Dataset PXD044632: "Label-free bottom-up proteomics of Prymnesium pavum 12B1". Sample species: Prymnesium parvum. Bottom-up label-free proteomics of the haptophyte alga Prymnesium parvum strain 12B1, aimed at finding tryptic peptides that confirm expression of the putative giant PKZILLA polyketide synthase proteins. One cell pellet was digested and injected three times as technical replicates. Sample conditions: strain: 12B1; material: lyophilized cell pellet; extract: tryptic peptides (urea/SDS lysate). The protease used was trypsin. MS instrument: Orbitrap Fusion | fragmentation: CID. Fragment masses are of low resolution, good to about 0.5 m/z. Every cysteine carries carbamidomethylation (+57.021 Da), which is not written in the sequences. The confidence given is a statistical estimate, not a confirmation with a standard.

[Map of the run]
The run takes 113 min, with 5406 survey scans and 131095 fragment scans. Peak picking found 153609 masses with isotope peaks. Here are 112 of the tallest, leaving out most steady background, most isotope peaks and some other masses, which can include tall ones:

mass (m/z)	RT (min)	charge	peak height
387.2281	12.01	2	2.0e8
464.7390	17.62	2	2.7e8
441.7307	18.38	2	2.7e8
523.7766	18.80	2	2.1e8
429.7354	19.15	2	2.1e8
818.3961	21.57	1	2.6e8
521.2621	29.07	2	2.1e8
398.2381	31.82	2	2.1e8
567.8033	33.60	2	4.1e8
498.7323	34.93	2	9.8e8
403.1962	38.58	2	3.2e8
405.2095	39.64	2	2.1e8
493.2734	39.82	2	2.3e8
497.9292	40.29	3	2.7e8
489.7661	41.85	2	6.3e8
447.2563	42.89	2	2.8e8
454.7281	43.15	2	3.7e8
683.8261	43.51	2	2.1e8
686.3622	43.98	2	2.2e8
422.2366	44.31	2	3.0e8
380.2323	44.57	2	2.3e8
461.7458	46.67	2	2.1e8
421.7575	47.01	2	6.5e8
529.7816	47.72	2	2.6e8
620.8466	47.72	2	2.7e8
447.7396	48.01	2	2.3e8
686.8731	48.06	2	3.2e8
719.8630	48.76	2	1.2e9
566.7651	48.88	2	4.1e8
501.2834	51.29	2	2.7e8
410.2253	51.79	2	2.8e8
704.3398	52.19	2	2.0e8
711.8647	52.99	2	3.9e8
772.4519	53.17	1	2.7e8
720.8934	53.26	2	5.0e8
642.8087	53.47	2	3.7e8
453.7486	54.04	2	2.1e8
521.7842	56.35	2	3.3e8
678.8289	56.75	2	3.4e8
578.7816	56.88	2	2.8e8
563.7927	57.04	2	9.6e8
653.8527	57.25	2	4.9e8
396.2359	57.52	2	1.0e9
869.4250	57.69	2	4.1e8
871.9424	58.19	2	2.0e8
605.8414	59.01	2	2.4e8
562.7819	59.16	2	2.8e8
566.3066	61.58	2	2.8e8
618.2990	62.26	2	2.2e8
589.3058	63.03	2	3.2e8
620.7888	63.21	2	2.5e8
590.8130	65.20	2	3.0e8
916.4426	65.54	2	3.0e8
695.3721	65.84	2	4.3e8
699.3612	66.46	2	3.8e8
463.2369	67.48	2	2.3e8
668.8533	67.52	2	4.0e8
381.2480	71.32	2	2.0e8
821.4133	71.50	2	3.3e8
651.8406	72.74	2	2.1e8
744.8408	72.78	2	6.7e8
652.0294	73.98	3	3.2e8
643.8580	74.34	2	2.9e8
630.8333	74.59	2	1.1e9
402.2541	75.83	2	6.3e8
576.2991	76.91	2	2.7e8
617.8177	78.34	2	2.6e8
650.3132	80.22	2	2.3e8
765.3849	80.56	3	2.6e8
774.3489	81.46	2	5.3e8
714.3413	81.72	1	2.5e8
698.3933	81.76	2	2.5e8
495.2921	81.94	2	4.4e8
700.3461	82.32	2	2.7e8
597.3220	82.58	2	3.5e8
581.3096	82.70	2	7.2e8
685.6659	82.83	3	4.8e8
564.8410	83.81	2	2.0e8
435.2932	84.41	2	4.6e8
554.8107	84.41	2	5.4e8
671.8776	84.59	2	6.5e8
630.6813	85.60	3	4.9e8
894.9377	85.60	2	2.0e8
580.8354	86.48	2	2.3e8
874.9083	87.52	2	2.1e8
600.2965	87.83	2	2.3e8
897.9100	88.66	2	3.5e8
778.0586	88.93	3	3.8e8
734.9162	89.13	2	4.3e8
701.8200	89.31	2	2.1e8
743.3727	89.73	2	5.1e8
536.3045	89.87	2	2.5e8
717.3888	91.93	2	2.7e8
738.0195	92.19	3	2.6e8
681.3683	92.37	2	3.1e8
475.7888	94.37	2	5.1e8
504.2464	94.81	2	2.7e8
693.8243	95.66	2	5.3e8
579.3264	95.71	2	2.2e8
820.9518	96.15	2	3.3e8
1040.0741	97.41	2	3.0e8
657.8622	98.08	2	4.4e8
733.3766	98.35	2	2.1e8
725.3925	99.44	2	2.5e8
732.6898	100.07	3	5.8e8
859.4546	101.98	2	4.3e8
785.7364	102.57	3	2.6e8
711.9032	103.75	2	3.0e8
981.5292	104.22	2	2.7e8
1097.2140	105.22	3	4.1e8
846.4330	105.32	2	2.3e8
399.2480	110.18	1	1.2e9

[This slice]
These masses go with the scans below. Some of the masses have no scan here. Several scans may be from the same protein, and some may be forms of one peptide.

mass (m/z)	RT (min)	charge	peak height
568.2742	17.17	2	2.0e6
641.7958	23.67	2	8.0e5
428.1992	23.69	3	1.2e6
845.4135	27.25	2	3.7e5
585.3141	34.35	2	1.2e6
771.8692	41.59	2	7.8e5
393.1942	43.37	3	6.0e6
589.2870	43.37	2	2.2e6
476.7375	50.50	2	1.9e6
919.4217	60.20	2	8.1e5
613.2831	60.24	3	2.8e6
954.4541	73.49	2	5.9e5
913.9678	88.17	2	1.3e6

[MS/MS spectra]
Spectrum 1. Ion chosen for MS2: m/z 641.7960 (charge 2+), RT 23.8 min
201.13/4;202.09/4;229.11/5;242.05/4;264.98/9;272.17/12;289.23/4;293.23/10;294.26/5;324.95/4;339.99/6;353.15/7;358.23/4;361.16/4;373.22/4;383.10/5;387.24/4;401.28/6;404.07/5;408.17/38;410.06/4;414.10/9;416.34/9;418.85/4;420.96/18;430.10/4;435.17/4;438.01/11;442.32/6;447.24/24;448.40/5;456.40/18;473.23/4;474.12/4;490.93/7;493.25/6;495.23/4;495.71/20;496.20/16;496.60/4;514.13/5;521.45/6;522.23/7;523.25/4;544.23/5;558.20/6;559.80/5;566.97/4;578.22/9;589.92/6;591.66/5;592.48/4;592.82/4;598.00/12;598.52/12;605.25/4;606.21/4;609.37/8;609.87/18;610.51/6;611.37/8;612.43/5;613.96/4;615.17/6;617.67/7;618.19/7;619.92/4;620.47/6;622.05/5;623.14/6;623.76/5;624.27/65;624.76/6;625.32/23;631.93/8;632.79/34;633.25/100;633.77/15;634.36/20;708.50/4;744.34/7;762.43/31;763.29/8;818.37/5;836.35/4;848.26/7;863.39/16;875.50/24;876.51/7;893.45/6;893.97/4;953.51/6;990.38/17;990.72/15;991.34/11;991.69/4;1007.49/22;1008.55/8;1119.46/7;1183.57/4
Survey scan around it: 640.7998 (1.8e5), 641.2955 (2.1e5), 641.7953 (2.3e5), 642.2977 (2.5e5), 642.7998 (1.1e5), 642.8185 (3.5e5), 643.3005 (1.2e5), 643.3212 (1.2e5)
Fragment ions:
b3	408.17
p-H2O^2	632.79
y7	762.43
y8	875.50
y4	447.24
y9^2	495.71
y9	990.38
b2	293.23
a2	264.98
y7+i	763.29
y7-H2O	744.34
y8+i	876.51
b8	893.45
a4	493.25
y4+i	448.40
b7-H2O	818.37
b7	836.35
Assignment: YEDLEGEGSKR
Confidence: 99%

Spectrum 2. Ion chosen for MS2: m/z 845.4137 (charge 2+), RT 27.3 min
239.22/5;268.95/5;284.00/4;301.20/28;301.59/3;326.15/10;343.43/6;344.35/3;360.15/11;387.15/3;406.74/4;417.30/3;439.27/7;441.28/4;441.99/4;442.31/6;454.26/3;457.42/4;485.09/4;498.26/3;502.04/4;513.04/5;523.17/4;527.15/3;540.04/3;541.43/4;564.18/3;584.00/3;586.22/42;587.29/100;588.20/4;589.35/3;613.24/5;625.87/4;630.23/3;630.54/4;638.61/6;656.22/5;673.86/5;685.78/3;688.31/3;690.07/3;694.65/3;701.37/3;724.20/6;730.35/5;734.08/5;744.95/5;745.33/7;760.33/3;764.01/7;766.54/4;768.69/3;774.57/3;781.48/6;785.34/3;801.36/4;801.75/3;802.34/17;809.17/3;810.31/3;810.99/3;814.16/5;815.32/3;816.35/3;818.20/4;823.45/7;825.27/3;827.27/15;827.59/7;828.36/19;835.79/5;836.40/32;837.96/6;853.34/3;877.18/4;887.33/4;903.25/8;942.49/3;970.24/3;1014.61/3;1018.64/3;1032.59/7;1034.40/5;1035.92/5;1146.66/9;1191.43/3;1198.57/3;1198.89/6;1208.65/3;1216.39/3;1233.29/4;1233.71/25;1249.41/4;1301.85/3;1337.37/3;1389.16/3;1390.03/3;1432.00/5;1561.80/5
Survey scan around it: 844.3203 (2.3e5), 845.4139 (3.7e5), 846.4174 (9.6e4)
Fragment ions:
p-H2O^2	836.40
y3	301.20
y12	1233.71
y8	802.34
b3-H2O	326.15
y11	1146.66
b4-H2O	439.27
y7	745.33
b4	457.42
Assignment: LETISNETGDSNKPGK
Confidence: 99%

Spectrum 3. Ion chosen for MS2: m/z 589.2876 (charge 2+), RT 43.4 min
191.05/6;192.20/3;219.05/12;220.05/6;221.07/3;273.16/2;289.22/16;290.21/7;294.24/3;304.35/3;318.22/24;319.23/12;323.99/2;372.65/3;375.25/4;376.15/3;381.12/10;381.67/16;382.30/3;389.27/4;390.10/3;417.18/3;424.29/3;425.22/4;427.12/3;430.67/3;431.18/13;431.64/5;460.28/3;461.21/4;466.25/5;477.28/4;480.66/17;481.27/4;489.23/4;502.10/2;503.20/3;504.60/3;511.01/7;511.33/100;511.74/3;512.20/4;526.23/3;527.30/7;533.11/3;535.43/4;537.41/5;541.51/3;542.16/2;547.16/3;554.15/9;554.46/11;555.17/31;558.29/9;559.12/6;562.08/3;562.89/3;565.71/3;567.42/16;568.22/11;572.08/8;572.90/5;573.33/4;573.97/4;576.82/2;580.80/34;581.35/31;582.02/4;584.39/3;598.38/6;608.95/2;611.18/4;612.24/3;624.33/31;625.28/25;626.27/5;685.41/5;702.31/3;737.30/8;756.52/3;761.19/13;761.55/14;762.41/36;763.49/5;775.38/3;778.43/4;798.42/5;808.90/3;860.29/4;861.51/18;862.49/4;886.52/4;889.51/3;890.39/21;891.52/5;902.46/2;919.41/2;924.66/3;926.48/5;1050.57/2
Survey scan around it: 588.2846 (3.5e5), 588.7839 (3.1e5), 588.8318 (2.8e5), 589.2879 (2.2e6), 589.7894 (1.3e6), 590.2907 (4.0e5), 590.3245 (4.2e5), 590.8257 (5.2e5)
Fragment ions:
y6	624.33
b3	318.22
a8	861.51
y9^2	480.66
y5	567.42
y3	289.22
y7	761.55
y8^2	431.18
b2	219.05
b5	554.46
y7^2	381.12
a4	389.27
b8	889.51
b7-H2O	756.52
b4	417.18
Assignment: AFVVHGYDGGR
Confidence: 99%

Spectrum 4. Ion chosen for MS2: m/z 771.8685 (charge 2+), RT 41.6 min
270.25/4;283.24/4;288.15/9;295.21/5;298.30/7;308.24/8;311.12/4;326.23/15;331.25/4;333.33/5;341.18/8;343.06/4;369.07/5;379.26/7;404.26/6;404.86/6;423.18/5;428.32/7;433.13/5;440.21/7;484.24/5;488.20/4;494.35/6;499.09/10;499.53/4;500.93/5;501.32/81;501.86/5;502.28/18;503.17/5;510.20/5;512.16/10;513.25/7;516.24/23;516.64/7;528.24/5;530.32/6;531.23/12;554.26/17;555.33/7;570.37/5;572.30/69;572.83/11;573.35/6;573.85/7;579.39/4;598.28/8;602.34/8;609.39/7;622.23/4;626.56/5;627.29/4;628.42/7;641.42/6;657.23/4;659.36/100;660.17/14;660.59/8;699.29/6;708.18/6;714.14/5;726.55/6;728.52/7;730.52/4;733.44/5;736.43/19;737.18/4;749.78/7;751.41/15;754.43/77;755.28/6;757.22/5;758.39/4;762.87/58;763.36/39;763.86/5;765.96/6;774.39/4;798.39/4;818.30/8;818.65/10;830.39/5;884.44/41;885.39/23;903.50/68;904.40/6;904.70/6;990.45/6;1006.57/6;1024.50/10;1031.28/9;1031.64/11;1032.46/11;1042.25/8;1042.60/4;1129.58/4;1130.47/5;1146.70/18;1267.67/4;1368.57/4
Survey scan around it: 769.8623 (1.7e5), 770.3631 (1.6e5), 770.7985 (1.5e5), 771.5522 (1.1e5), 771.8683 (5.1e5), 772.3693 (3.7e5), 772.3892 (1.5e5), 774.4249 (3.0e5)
Fragment ions:
y7	659.36
y5	501.32
y9	903.50
p-H2O^2	762.87
b8	884.44
y10^2	516.24
b8+i	885.39
y11	1146.70
b7-H2O	751.41
b3	326.23
y7+i	660.17
y10	1031.64
b5	512.16
b10-H2O	1024.50
b3-H2O	308.24
y6	602.34
y12^2	609.39
b4-H2O	379.26
a3	298.30
y9+i	904.40
b5-H2O	494.35
y7-H2O	641.42
y4	404.26
b13	1267.67
y11-NH3	1129.58
y8	774.39
b14	1368.57
b10	1042.60
Assignment: [Gln->pyro-Glu]-QLTADKEDGTPGATR
Confidence: 99%

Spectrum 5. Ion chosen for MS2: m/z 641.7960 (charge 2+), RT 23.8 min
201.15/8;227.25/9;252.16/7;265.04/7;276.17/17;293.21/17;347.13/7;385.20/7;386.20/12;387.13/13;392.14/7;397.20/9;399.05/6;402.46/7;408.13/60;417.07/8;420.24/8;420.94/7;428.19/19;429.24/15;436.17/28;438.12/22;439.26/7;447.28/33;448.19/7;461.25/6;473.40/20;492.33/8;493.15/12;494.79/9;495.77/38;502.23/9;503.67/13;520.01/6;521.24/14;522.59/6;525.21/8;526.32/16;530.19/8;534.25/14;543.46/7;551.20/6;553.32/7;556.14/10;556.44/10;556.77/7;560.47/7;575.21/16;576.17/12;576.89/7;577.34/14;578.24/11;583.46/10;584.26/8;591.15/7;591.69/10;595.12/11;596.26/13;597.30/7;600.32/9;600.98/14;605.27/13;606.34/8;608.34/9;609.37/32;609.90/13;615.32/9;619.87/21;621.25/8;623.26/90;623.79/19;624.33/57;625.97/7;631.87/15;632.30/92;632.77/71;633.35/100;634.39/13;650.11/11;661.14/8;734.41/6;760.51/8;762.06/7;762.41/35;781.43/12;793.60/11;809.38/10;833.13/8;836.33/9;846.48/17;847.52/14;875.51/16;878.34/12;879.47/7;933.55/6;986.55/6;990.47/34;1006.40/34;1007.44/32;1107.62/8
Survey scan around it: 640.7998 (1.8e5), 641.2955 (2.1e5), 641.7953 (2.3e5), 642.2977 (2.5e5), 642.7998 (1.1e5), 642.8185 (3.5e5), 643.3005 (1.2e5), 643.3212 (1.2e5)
The same precursor as scan 1 and at about the same time. Recurring here: scan 1's b2, b3, b7, y4, y7, y8, y9 and y9^2.
Fragment ions:
y6	633.35
p-H2O^2	632.77
b3	408.13
y9^2	495.77
y7	762.41
y9	990.47
y4	447.28
b2	293.21
y8	875.51
b4	521.24
y6+i	634.39
a4	493.15
y6-H2O	615.32
b7	836.33
y4+i	448.19
y10^2	560.47
a2	265.04
Assignment: YEDLEGEGSKR
Confidence: 99%

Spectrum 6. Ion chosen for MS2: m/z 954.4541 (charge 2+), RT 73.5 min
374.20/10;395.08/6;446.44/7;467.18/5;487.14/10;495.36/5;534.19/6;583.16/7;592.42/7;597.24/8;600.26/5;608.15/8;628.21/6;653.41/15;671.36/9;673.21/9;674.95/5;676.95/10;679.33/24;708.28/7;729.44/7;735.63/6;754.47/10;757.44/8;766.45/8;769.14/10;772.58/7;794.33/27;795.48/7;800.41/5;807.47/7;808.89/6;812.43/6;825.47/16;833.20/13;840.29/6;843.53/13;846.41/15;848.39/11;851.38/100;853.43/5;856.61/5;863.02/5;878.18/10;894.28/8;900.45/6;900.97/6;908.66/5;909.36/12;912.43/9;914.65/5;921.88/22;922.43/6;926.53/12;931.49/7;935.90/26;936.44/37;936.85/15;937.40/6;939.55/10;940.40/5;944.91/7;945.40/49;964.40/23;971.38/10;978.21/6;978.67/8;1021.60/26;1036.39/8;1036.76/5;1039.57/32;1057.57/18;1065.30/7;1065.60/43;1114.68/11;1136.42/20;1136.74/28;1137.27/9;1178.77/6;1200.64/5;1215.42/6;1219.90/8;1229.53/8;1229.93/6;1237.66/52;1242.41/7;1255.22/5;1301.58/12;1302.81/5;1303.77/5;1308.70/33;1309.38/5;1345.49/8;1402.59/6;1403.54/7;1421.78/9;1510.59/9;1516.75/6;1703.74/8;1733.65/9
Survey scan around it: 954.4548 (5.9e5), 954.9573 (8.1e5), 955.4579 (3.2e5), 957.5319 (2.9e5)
Fragment ions:
y8	851.38
y12	1237.66
p-H2O^2	945.40
y10	1065.60
y13	1308.70
b11-H2O	1039.57
y11	1136.74
y7	794.33
y6	679.33
y9	964.40
b11	1057.57
b9-H2O	825.47
b7-H2O	653.41
b9	843.53
b12	1114.68
b5	487.14
y3	374.20
b8-H2O	754.47
y14	1421.78
b18	1733.65
b7	671.36
b13	1229.53
y17-H2O	1703.74
y5	592.42
y7+i	795.48
b6-NH3	583.16
b8	772.58
b16-H2O	1516.75
b6	600.26
Assignment: GETQALATATLGDSSMAQR
Confidence: 99%

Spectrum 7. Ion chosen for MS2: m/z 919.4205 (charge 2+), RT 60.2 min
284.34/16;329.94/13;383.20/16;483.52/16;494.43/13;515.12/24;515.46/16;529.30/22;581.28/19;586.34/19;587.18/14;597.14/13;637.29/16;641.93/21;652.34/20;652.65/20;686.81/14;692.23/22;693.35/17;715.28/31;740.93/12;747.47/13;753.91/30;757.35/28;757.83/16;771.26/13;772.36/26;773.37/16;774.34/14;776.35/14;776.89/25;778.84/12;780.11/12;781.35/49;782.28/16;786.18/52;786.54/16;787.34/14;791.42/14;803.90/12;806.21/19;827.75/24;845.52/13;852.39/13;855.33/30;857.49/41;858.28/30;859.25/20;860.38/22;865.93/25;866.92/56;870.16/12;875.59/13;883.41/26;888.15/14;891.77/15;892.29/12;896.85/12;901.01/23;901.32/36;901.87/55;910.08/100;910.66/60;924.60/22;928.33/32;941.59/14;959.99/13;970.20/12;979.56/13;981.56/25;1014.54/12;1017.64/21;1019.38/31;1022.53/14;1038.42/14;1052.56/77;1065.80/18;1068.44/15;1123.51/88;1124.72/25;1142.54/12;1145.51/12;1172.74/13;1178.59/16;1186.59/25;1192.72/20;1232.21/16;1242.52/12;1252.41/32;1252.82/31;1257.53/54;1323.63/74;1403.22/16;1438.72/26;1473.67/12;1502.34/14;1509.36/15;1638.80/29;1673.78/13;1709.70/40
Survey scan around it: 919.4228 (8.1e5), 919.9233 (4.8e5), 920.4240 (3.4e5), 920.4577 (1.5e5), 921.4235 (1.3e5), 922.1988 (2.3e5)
Fragment ions:
y11	1123.51
y10	1052.56
y13	1323.63
p-H2O^2	910.66
b13	1257.53
b8	786.18
y7	781.35
b9	857.49
y17	1709.70
y12	1252.41
b10	928.33
b7	715.28
y17^2	855.33
y16	1638.80
y14	1438.72
b12	1186.59
y9	981.56
b5	515.12
y6	652.34
y5	581.28
b6	586.34
y7+i	782.28
b4-NH3	383.20
y4	494.43
b17-H2O	1673.78
y8-H2O	892.29
b15-H2O	1473.67
Assignment: KAEADAEAAAEEASFAEK
Confidence: 99%

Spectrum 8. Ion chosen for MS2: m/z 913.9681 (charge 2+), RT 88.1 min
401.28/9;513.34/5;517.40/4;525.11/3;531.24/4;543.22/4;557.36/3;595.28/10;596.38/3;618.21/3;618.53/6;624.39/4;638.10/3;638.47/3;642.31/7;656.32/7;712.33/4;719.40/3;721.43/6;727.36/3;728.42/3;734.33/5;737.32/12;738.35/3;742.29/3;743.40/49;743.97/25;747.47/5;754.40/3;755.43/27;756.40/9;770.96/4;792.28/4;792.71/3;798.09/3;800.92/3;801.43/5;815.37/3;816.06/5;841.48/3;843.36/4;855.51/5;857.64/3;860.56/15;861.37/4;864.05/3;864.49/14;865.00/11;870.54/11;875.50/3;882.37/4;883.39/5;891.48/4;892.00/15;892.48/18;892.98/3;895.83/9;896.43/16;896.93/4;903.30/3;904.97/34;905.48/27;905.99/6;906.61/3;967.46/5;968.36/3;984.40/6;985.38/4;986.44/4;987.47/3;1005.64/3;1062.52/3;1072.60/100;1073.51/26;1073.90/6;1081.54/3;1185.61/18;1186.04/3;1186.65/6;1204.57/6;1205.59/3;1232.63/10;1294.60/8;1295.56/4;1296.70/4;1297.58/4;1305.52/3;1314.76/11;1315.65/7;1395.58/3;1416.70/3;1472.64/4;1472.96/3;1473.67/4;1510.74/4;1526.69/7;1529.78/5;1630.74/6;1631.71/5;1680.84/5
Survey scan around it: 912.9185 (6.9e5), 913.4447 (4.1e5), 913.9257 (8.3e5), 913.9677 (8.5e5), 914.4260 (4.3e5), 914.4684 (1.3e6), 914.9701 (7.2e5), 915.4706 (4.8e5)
Fragment ions:
y10	1072.60
p-H2O^2	904.97
b8	755.43
y10+i	1073.51
y11	1185.61
y8	860.56
y17^2	864.49
b8-H2O	737.32
y12	1314.76
b8+i	756.40
b7	642.31
y12+i	1315.65
y6	618.53
b10	967.46
b17	1680.84
y15	1529.78
b6	513.34
y7	747.47
b7-H2O	624.39
b15	1510.74
y8+i	861.37
y5	517.40
b8-H2O+i	738.35
b10+i	968.36
a8	727.36
b11-H2O	1062.52
Assignment: VPTGGTELPDLETAEGLK
Confidence: 99%

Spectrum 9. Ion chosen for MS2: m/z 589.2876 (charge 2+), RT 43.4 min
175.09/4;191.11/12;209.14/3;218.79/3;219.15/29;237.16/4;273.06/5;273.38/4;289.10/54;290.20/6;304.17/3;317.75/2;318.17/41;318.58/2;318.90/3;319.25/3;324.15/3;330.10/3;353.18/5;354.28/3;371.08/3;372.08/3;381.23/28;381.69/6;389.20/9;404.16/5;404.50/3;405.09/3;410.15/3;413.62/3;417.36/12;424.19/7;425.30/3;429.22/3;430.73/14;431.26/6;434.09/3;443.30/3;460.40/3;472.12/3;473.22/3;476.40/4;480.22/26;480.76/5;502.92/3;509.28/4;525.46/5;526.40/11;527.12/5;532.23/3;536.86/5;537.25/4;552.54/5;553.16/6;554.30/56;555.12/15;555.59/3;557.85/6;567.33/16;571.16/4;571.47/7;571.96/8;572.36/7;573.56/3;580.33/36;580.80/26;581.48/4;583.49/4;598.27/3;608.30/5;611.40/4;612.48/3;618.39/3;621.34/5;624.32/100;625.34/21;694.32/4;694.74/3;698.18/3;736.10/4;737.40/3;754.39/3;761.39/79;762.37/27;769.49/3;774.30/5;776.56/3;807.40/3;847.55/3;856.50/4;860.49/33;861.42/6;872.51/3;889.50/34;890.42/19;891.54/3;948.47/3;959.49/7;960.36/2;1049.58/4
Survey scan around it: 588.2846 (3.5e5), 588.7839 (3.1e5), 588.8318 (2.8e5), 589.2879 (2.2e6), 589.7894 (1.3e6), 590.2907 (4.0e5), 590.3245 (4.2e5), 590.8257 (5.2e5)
The same precursor as scan 3 and at about the same time. The peaks in common include scan 3's b8, y3, y5, y6, y7, y7^2, y8^2 and y9^2.
Fragment ions:
y6	624.32
y7	761.39
y3	289.10
b3	318.17
p-H2O^2	580.33
b8	889.50
y8	860.49
b2	219.15
y7^2	381.23
y7+i	762.37
y9^2	480.22
y6+i	625.34
b8+i	890.42
y5	567.33
y8^2	430.73
a2	191.11
b4	417.36
a5	526.40
a4	389.20
y9	959.49
y8+i	861.42
y4	404.16
y1	175.09
b6	611.40
y9+i	960.36
Assignment: AFVVHGYDGGR
Confidence: 99%

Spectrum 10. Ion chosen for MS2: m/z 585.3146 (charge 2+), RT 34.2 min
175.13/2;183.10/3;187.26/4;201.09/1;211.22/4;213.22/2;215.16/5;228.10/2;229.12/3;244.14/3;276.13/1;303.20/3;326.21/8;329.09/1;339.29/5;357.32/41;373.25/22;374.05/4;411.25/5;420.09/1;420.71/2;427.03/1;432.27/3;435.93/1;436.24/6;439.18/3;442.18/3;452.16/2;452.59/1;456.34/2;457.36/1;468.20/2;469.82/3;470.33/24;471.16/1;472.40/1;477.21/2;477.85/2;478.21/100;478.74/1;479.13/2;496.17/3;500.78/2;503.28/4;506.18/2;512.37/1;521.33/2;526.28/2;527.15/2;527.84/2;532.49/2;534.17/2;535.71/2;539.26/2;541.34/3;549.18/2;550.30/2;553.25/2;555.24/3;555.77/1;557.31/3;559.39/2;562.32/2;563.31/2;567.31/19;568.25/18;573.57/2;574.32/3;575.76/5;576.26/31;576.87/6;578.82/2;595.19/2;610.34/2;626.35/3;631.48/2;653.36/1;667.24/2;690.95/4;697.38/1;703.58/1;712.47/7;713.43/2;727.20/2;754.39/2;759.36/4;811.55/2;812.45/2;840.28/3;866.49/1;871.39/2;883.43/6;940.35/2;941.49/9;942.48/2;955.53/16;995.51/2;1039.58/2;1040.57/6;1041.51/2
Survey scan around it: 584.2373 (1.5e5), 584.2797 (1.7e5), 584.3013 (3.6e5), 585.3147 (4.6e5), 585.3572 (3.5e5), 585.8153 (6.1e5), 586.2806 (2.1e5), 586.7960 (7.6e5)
Fragment ions:
y8^2	478.21
p-H2O^2	576.26
y8	955.53
b4	411.25
b2	215.16
y6	759.36
y4	503.28
a2	187.26
y2	303.20
y3	432.27
y5	631.48
b5-H2O	521.33
y1	175.13
Assignment: TLPVQQAEQR
Confidence: 99%

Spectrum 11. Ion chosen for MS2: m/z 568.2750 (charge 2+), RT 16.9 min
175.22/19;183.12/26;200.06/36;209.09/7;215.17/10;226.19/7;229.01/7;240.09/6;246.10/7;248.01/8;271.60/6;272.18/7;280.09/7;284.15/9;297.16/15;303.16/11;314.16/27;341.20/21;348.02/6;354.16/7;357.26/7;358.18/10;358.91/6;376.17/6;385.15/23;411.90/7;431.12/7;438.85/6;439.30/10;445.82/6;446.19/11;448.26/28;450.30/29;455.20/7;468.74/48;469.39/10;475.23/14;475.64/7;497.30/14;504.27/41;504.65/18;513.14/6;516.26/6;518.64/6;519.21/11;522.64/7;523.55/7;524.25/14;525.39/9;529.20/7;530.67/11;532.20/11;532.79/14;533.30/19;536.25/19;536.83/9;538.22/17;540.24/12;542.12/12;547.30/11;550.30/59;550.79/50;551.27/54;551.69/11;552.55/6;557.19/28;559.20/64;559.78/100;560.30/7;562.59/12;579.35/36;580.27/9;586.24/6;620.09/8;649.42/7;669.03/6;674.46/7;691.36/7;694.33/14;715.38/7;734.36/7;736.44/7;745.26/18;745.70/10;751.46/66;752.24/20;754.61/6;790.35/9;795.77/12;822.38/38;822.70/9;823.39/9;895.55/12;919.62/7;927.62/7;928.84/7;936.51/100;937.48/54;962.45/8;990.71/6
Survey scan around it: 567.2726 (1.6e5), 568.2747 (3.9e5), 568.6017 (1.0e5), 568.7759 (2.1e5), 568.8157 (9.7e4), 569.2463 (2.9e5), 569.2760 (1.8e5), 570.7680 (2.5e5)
Fragment ions:
y8	936.51
y6	751.46
p-H2O^2	559.20
y8+i	937.48
y8^2	468.74
y7	822.38
y4	579.35
b2	200.06
y3	450.30
b6	557.19
b3	314.16
b2-NH3	183.12
b4	385.15
y1	175.22
b3-NH3	297.16
y9^2	532.79
y5	694.33
b6-NH3	540.24
y2	303.16
y4+i	580.27
y6-NH3	734.36
a4	357.26
y6^2	376.17
Assignment: AQNAGDEFKR
Confidence: 99%

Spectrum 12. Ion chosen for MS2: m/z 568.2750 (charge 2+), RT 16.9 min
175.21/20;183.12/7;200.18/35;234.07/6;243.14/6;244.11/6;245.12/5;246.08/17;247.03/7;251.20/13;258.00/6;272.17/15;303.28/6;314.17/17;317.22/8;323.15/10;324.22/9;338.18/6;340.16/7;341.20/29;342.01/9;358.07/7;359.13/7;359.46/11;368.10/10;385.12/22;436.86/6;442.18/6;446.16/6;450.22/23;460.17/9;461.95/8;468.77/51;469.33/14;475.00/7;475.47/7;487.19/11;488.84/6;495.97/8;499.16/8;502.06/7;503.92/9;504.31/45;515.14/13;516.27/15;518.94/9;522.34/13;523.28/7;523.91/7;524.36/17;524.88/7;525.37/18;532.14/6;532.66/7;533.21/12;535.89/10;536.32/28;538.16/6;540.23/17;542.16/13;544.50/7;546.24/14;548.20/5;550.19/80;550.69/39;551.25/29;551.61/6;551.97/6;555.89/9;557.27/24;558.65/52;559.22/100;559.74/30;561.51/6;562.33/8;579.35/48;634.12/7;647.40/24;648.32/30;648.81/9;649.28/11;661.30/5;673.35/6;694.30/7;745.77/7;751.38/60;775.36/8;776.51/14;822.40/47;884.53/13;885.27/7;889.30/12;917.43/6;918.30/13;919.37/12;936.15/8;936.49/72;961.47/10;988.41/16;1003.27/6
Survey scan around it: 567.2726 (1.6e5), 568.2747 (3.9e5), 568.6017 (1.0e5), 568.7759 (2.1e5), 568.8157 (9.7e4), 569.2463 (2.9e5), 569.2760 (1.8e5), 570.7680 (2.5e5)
The same precursor as scan 11 and at about the same time. Shared peaks include scan 11's y2, y3, y4, y5, y6, y7, y8 and y8^2.
Fragment ions:
p-H2O^2	559.22
y8	936.49
y6	751.38
y8^2	468.77
y4	579.35
y7	822.40
b2	200.18
b6	557.27
y3	450.22
b4	385.12
y1	175.21
b3	314.17
b6-NH3	540.23
b4-NH3	368.10
b9	961.47
y4-NH3	562.33
y5	694.30
b2-NH3	183.12
b5	442.18
y2	303.28
Assignment: AQNAGDEFKR
Confidence: 99%

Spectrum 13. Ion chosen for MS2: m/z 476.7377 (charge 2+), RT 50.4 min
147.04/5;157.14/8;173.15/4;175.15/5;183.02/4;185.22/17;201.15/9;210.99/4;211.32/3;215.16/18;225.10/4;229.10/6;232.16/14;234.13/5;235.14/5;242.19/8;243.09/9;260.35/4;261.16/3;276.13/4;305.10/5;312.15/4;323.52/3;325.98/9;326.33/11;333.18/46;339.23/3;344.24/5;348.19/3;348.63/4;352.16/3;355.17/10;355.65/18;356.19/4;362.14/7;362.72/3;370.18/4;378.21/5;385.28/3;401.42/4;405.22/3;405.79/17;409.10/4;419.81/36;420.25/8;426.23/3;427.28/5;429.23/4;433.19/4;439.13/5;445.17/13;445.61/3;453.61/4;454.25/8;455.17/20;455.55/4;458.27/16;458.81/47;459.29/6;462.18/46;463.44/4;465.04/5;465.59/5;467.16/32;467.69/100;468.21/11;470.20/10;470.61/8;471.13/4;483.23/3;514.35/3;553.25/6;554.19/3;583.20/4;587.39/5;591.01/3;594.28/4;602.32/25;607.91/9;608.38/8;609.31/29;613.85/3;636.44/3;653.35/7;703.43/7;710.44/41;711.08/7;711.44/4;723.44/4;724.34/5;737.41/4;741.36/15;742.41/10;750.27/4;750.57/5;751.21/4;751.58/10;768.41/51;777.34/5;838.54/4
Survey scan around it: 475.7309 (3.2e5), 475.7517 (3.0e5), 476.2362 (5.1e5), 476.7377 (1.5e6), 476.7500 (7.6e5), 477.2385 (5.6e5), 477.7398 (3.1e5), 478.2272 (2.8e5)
Fragment ions:
p-H2O^2	467.69
y4	462.18
y3	333.18
y6	710.44
y5	609.31
b5-H2O	602.32
a2 or y2-NH3	215.16
y6^2	355.65
y2	232.16
y4-NH3	445.17
b2	243.09
y1-H2O	157.14
b6-H2O	703.43
b3	344.24
y1	175.15
b2-H2O	225.10
Assignment: ELTFETGR
Confidence: 90%

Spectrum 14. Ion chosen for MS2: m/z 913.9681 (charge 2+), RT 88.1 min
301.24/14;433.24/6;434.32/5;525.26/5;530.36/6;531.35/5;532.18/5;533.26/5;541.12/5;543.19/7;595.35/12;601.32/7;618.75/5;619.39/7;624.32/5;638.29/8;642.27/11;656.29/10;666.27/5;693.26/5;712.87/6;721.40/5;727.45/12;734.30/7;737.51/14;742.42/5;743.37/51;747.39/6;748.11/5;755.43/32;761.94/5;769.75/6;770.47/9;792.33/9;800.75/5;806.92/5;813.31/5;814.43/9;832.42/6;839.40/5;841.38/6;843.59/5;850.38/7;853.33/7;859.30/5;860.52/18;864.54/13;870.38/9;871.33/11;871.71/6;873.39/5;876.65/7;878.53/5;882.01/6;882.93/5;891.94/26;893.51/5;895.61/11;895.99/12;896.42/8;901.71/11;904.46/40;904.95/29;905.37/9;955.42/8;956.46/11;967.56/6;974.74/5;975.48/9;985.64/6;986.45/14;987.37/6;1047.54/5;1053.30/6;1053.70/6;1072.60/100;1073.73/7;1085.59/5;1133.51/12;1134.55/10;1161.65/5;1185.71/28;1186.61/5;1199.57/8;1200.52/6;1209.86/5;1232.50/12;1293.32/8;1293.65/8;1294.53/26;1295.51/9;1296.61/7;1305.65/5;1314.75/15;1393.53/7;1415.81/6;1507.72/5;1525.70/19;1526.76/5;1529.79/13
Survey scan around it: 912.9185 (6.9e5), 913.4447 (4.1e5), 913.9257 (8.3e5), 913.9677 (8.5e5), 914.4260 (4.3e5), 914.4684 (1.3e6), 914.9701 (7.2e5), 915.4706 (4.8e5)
Same precursor as scan 8 and at about the same time. The peaks in common include that scan's b10, y7, y8, y10, y11, y12, y15 and y17^2.
Fragment ions:
y10	1072.60
b8	755.43
p-H2O^2	904.95
y11	1185.71
y8	860.52
y12	1314.75
b8-H2O	737.51
y15	1529.79
y17^2	864.54
a8	727.45
b7	642.27
y9	975.48
y10+i	1073.73
y6-NH3	601.32
y13	1415.81
y7	747.39
b10	967.56
b7-H2O	624.32
y11+i	1186.61
Assignment: VPTGGTELPDLETAEGLK
Confidence: 99%

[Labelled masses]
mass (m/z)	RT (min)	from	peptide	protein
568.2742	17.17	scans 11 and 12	AQNAGDEFKR	t-SNARE coiled-coil homology domain-containing protein (A0AB34J6P4)
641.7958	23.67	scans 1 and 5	YEDLEGEGSKR	polyribonucleotide nucleotidyltransferase (A0AB34JR88)
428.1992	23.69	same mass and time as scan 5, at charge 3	YEDLEGEGSKR	polyribonucleotide nucleotidyltransferase (A0AB34JR88)
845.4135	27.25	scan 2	LETISNETGDSNKPGK	t-SNARE coiled-coil homology domain-containing protein (A0AB34J6P4)
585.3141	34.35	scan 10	TLPVQQAEQR	t-SNARE coiled-coil homology domain-containing protein (A0AB34J6P4)
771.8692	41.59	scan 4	[Gln->pyro-Glu]-QLTADKEDGTPGATR	polyribonucleotide nucleotidyltransferase (A0AB34JR88)
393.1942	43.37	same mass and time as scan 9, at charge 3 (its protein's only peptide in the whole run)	AFVVHGYDGGR	Uncharacterized protein (A0AB34J172) (rests on one peptide)
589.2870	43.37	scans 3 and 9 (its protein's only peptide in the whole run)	AFVVHGYDGGR	Uncharacterized protein (A0AB34J172) (rests on one peptide)
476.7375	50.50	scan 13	ELTFETGR	polyribonucleotide nucleotidyltransferase (A0AB34JR88)
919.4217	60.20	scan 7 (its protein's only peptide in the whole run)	KAEADAEAAAEEASFAEK	Coiled-coil domain-containing protein 124 (A0AB34KAW8) (rests on one peptide)
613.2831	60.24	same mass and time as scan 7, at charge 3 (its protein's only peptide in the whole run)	KAEADAEAAAEEASFAEK	Coiled-coil domain-containing protein 124 (A0AB34KAW8) (rests on one peptide)
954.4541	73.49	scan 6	GETQALATATLGDSSMAQR	polyribonucleotide nucleotidyltransferase (A0AB34JR88)
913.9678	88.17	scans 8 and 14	VPTGGTELPDLETAEGLK	t-SNARE coiled-coil homology domain-containing protein (A0AB34J6P4)

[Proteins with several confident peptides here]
- Scans 1, 4, 5, 6 and 13: 4 peptides of polyribonucleotide nucleotidyltransferase (AB1Y20_019458, A0AB34JR88). These scans cover residues 77-84, 400-414 and 471-500 of its 883 residues.
- Scans 2, 8, 10, 11, 12 and 14: 4 peptides of t-SNARE coiled-coil homology domain-containing protein (AB1Y20_005592, A0AB34J6P4). These scans cover residues 8-33, 103-112 and 162-179 of its 276 residues.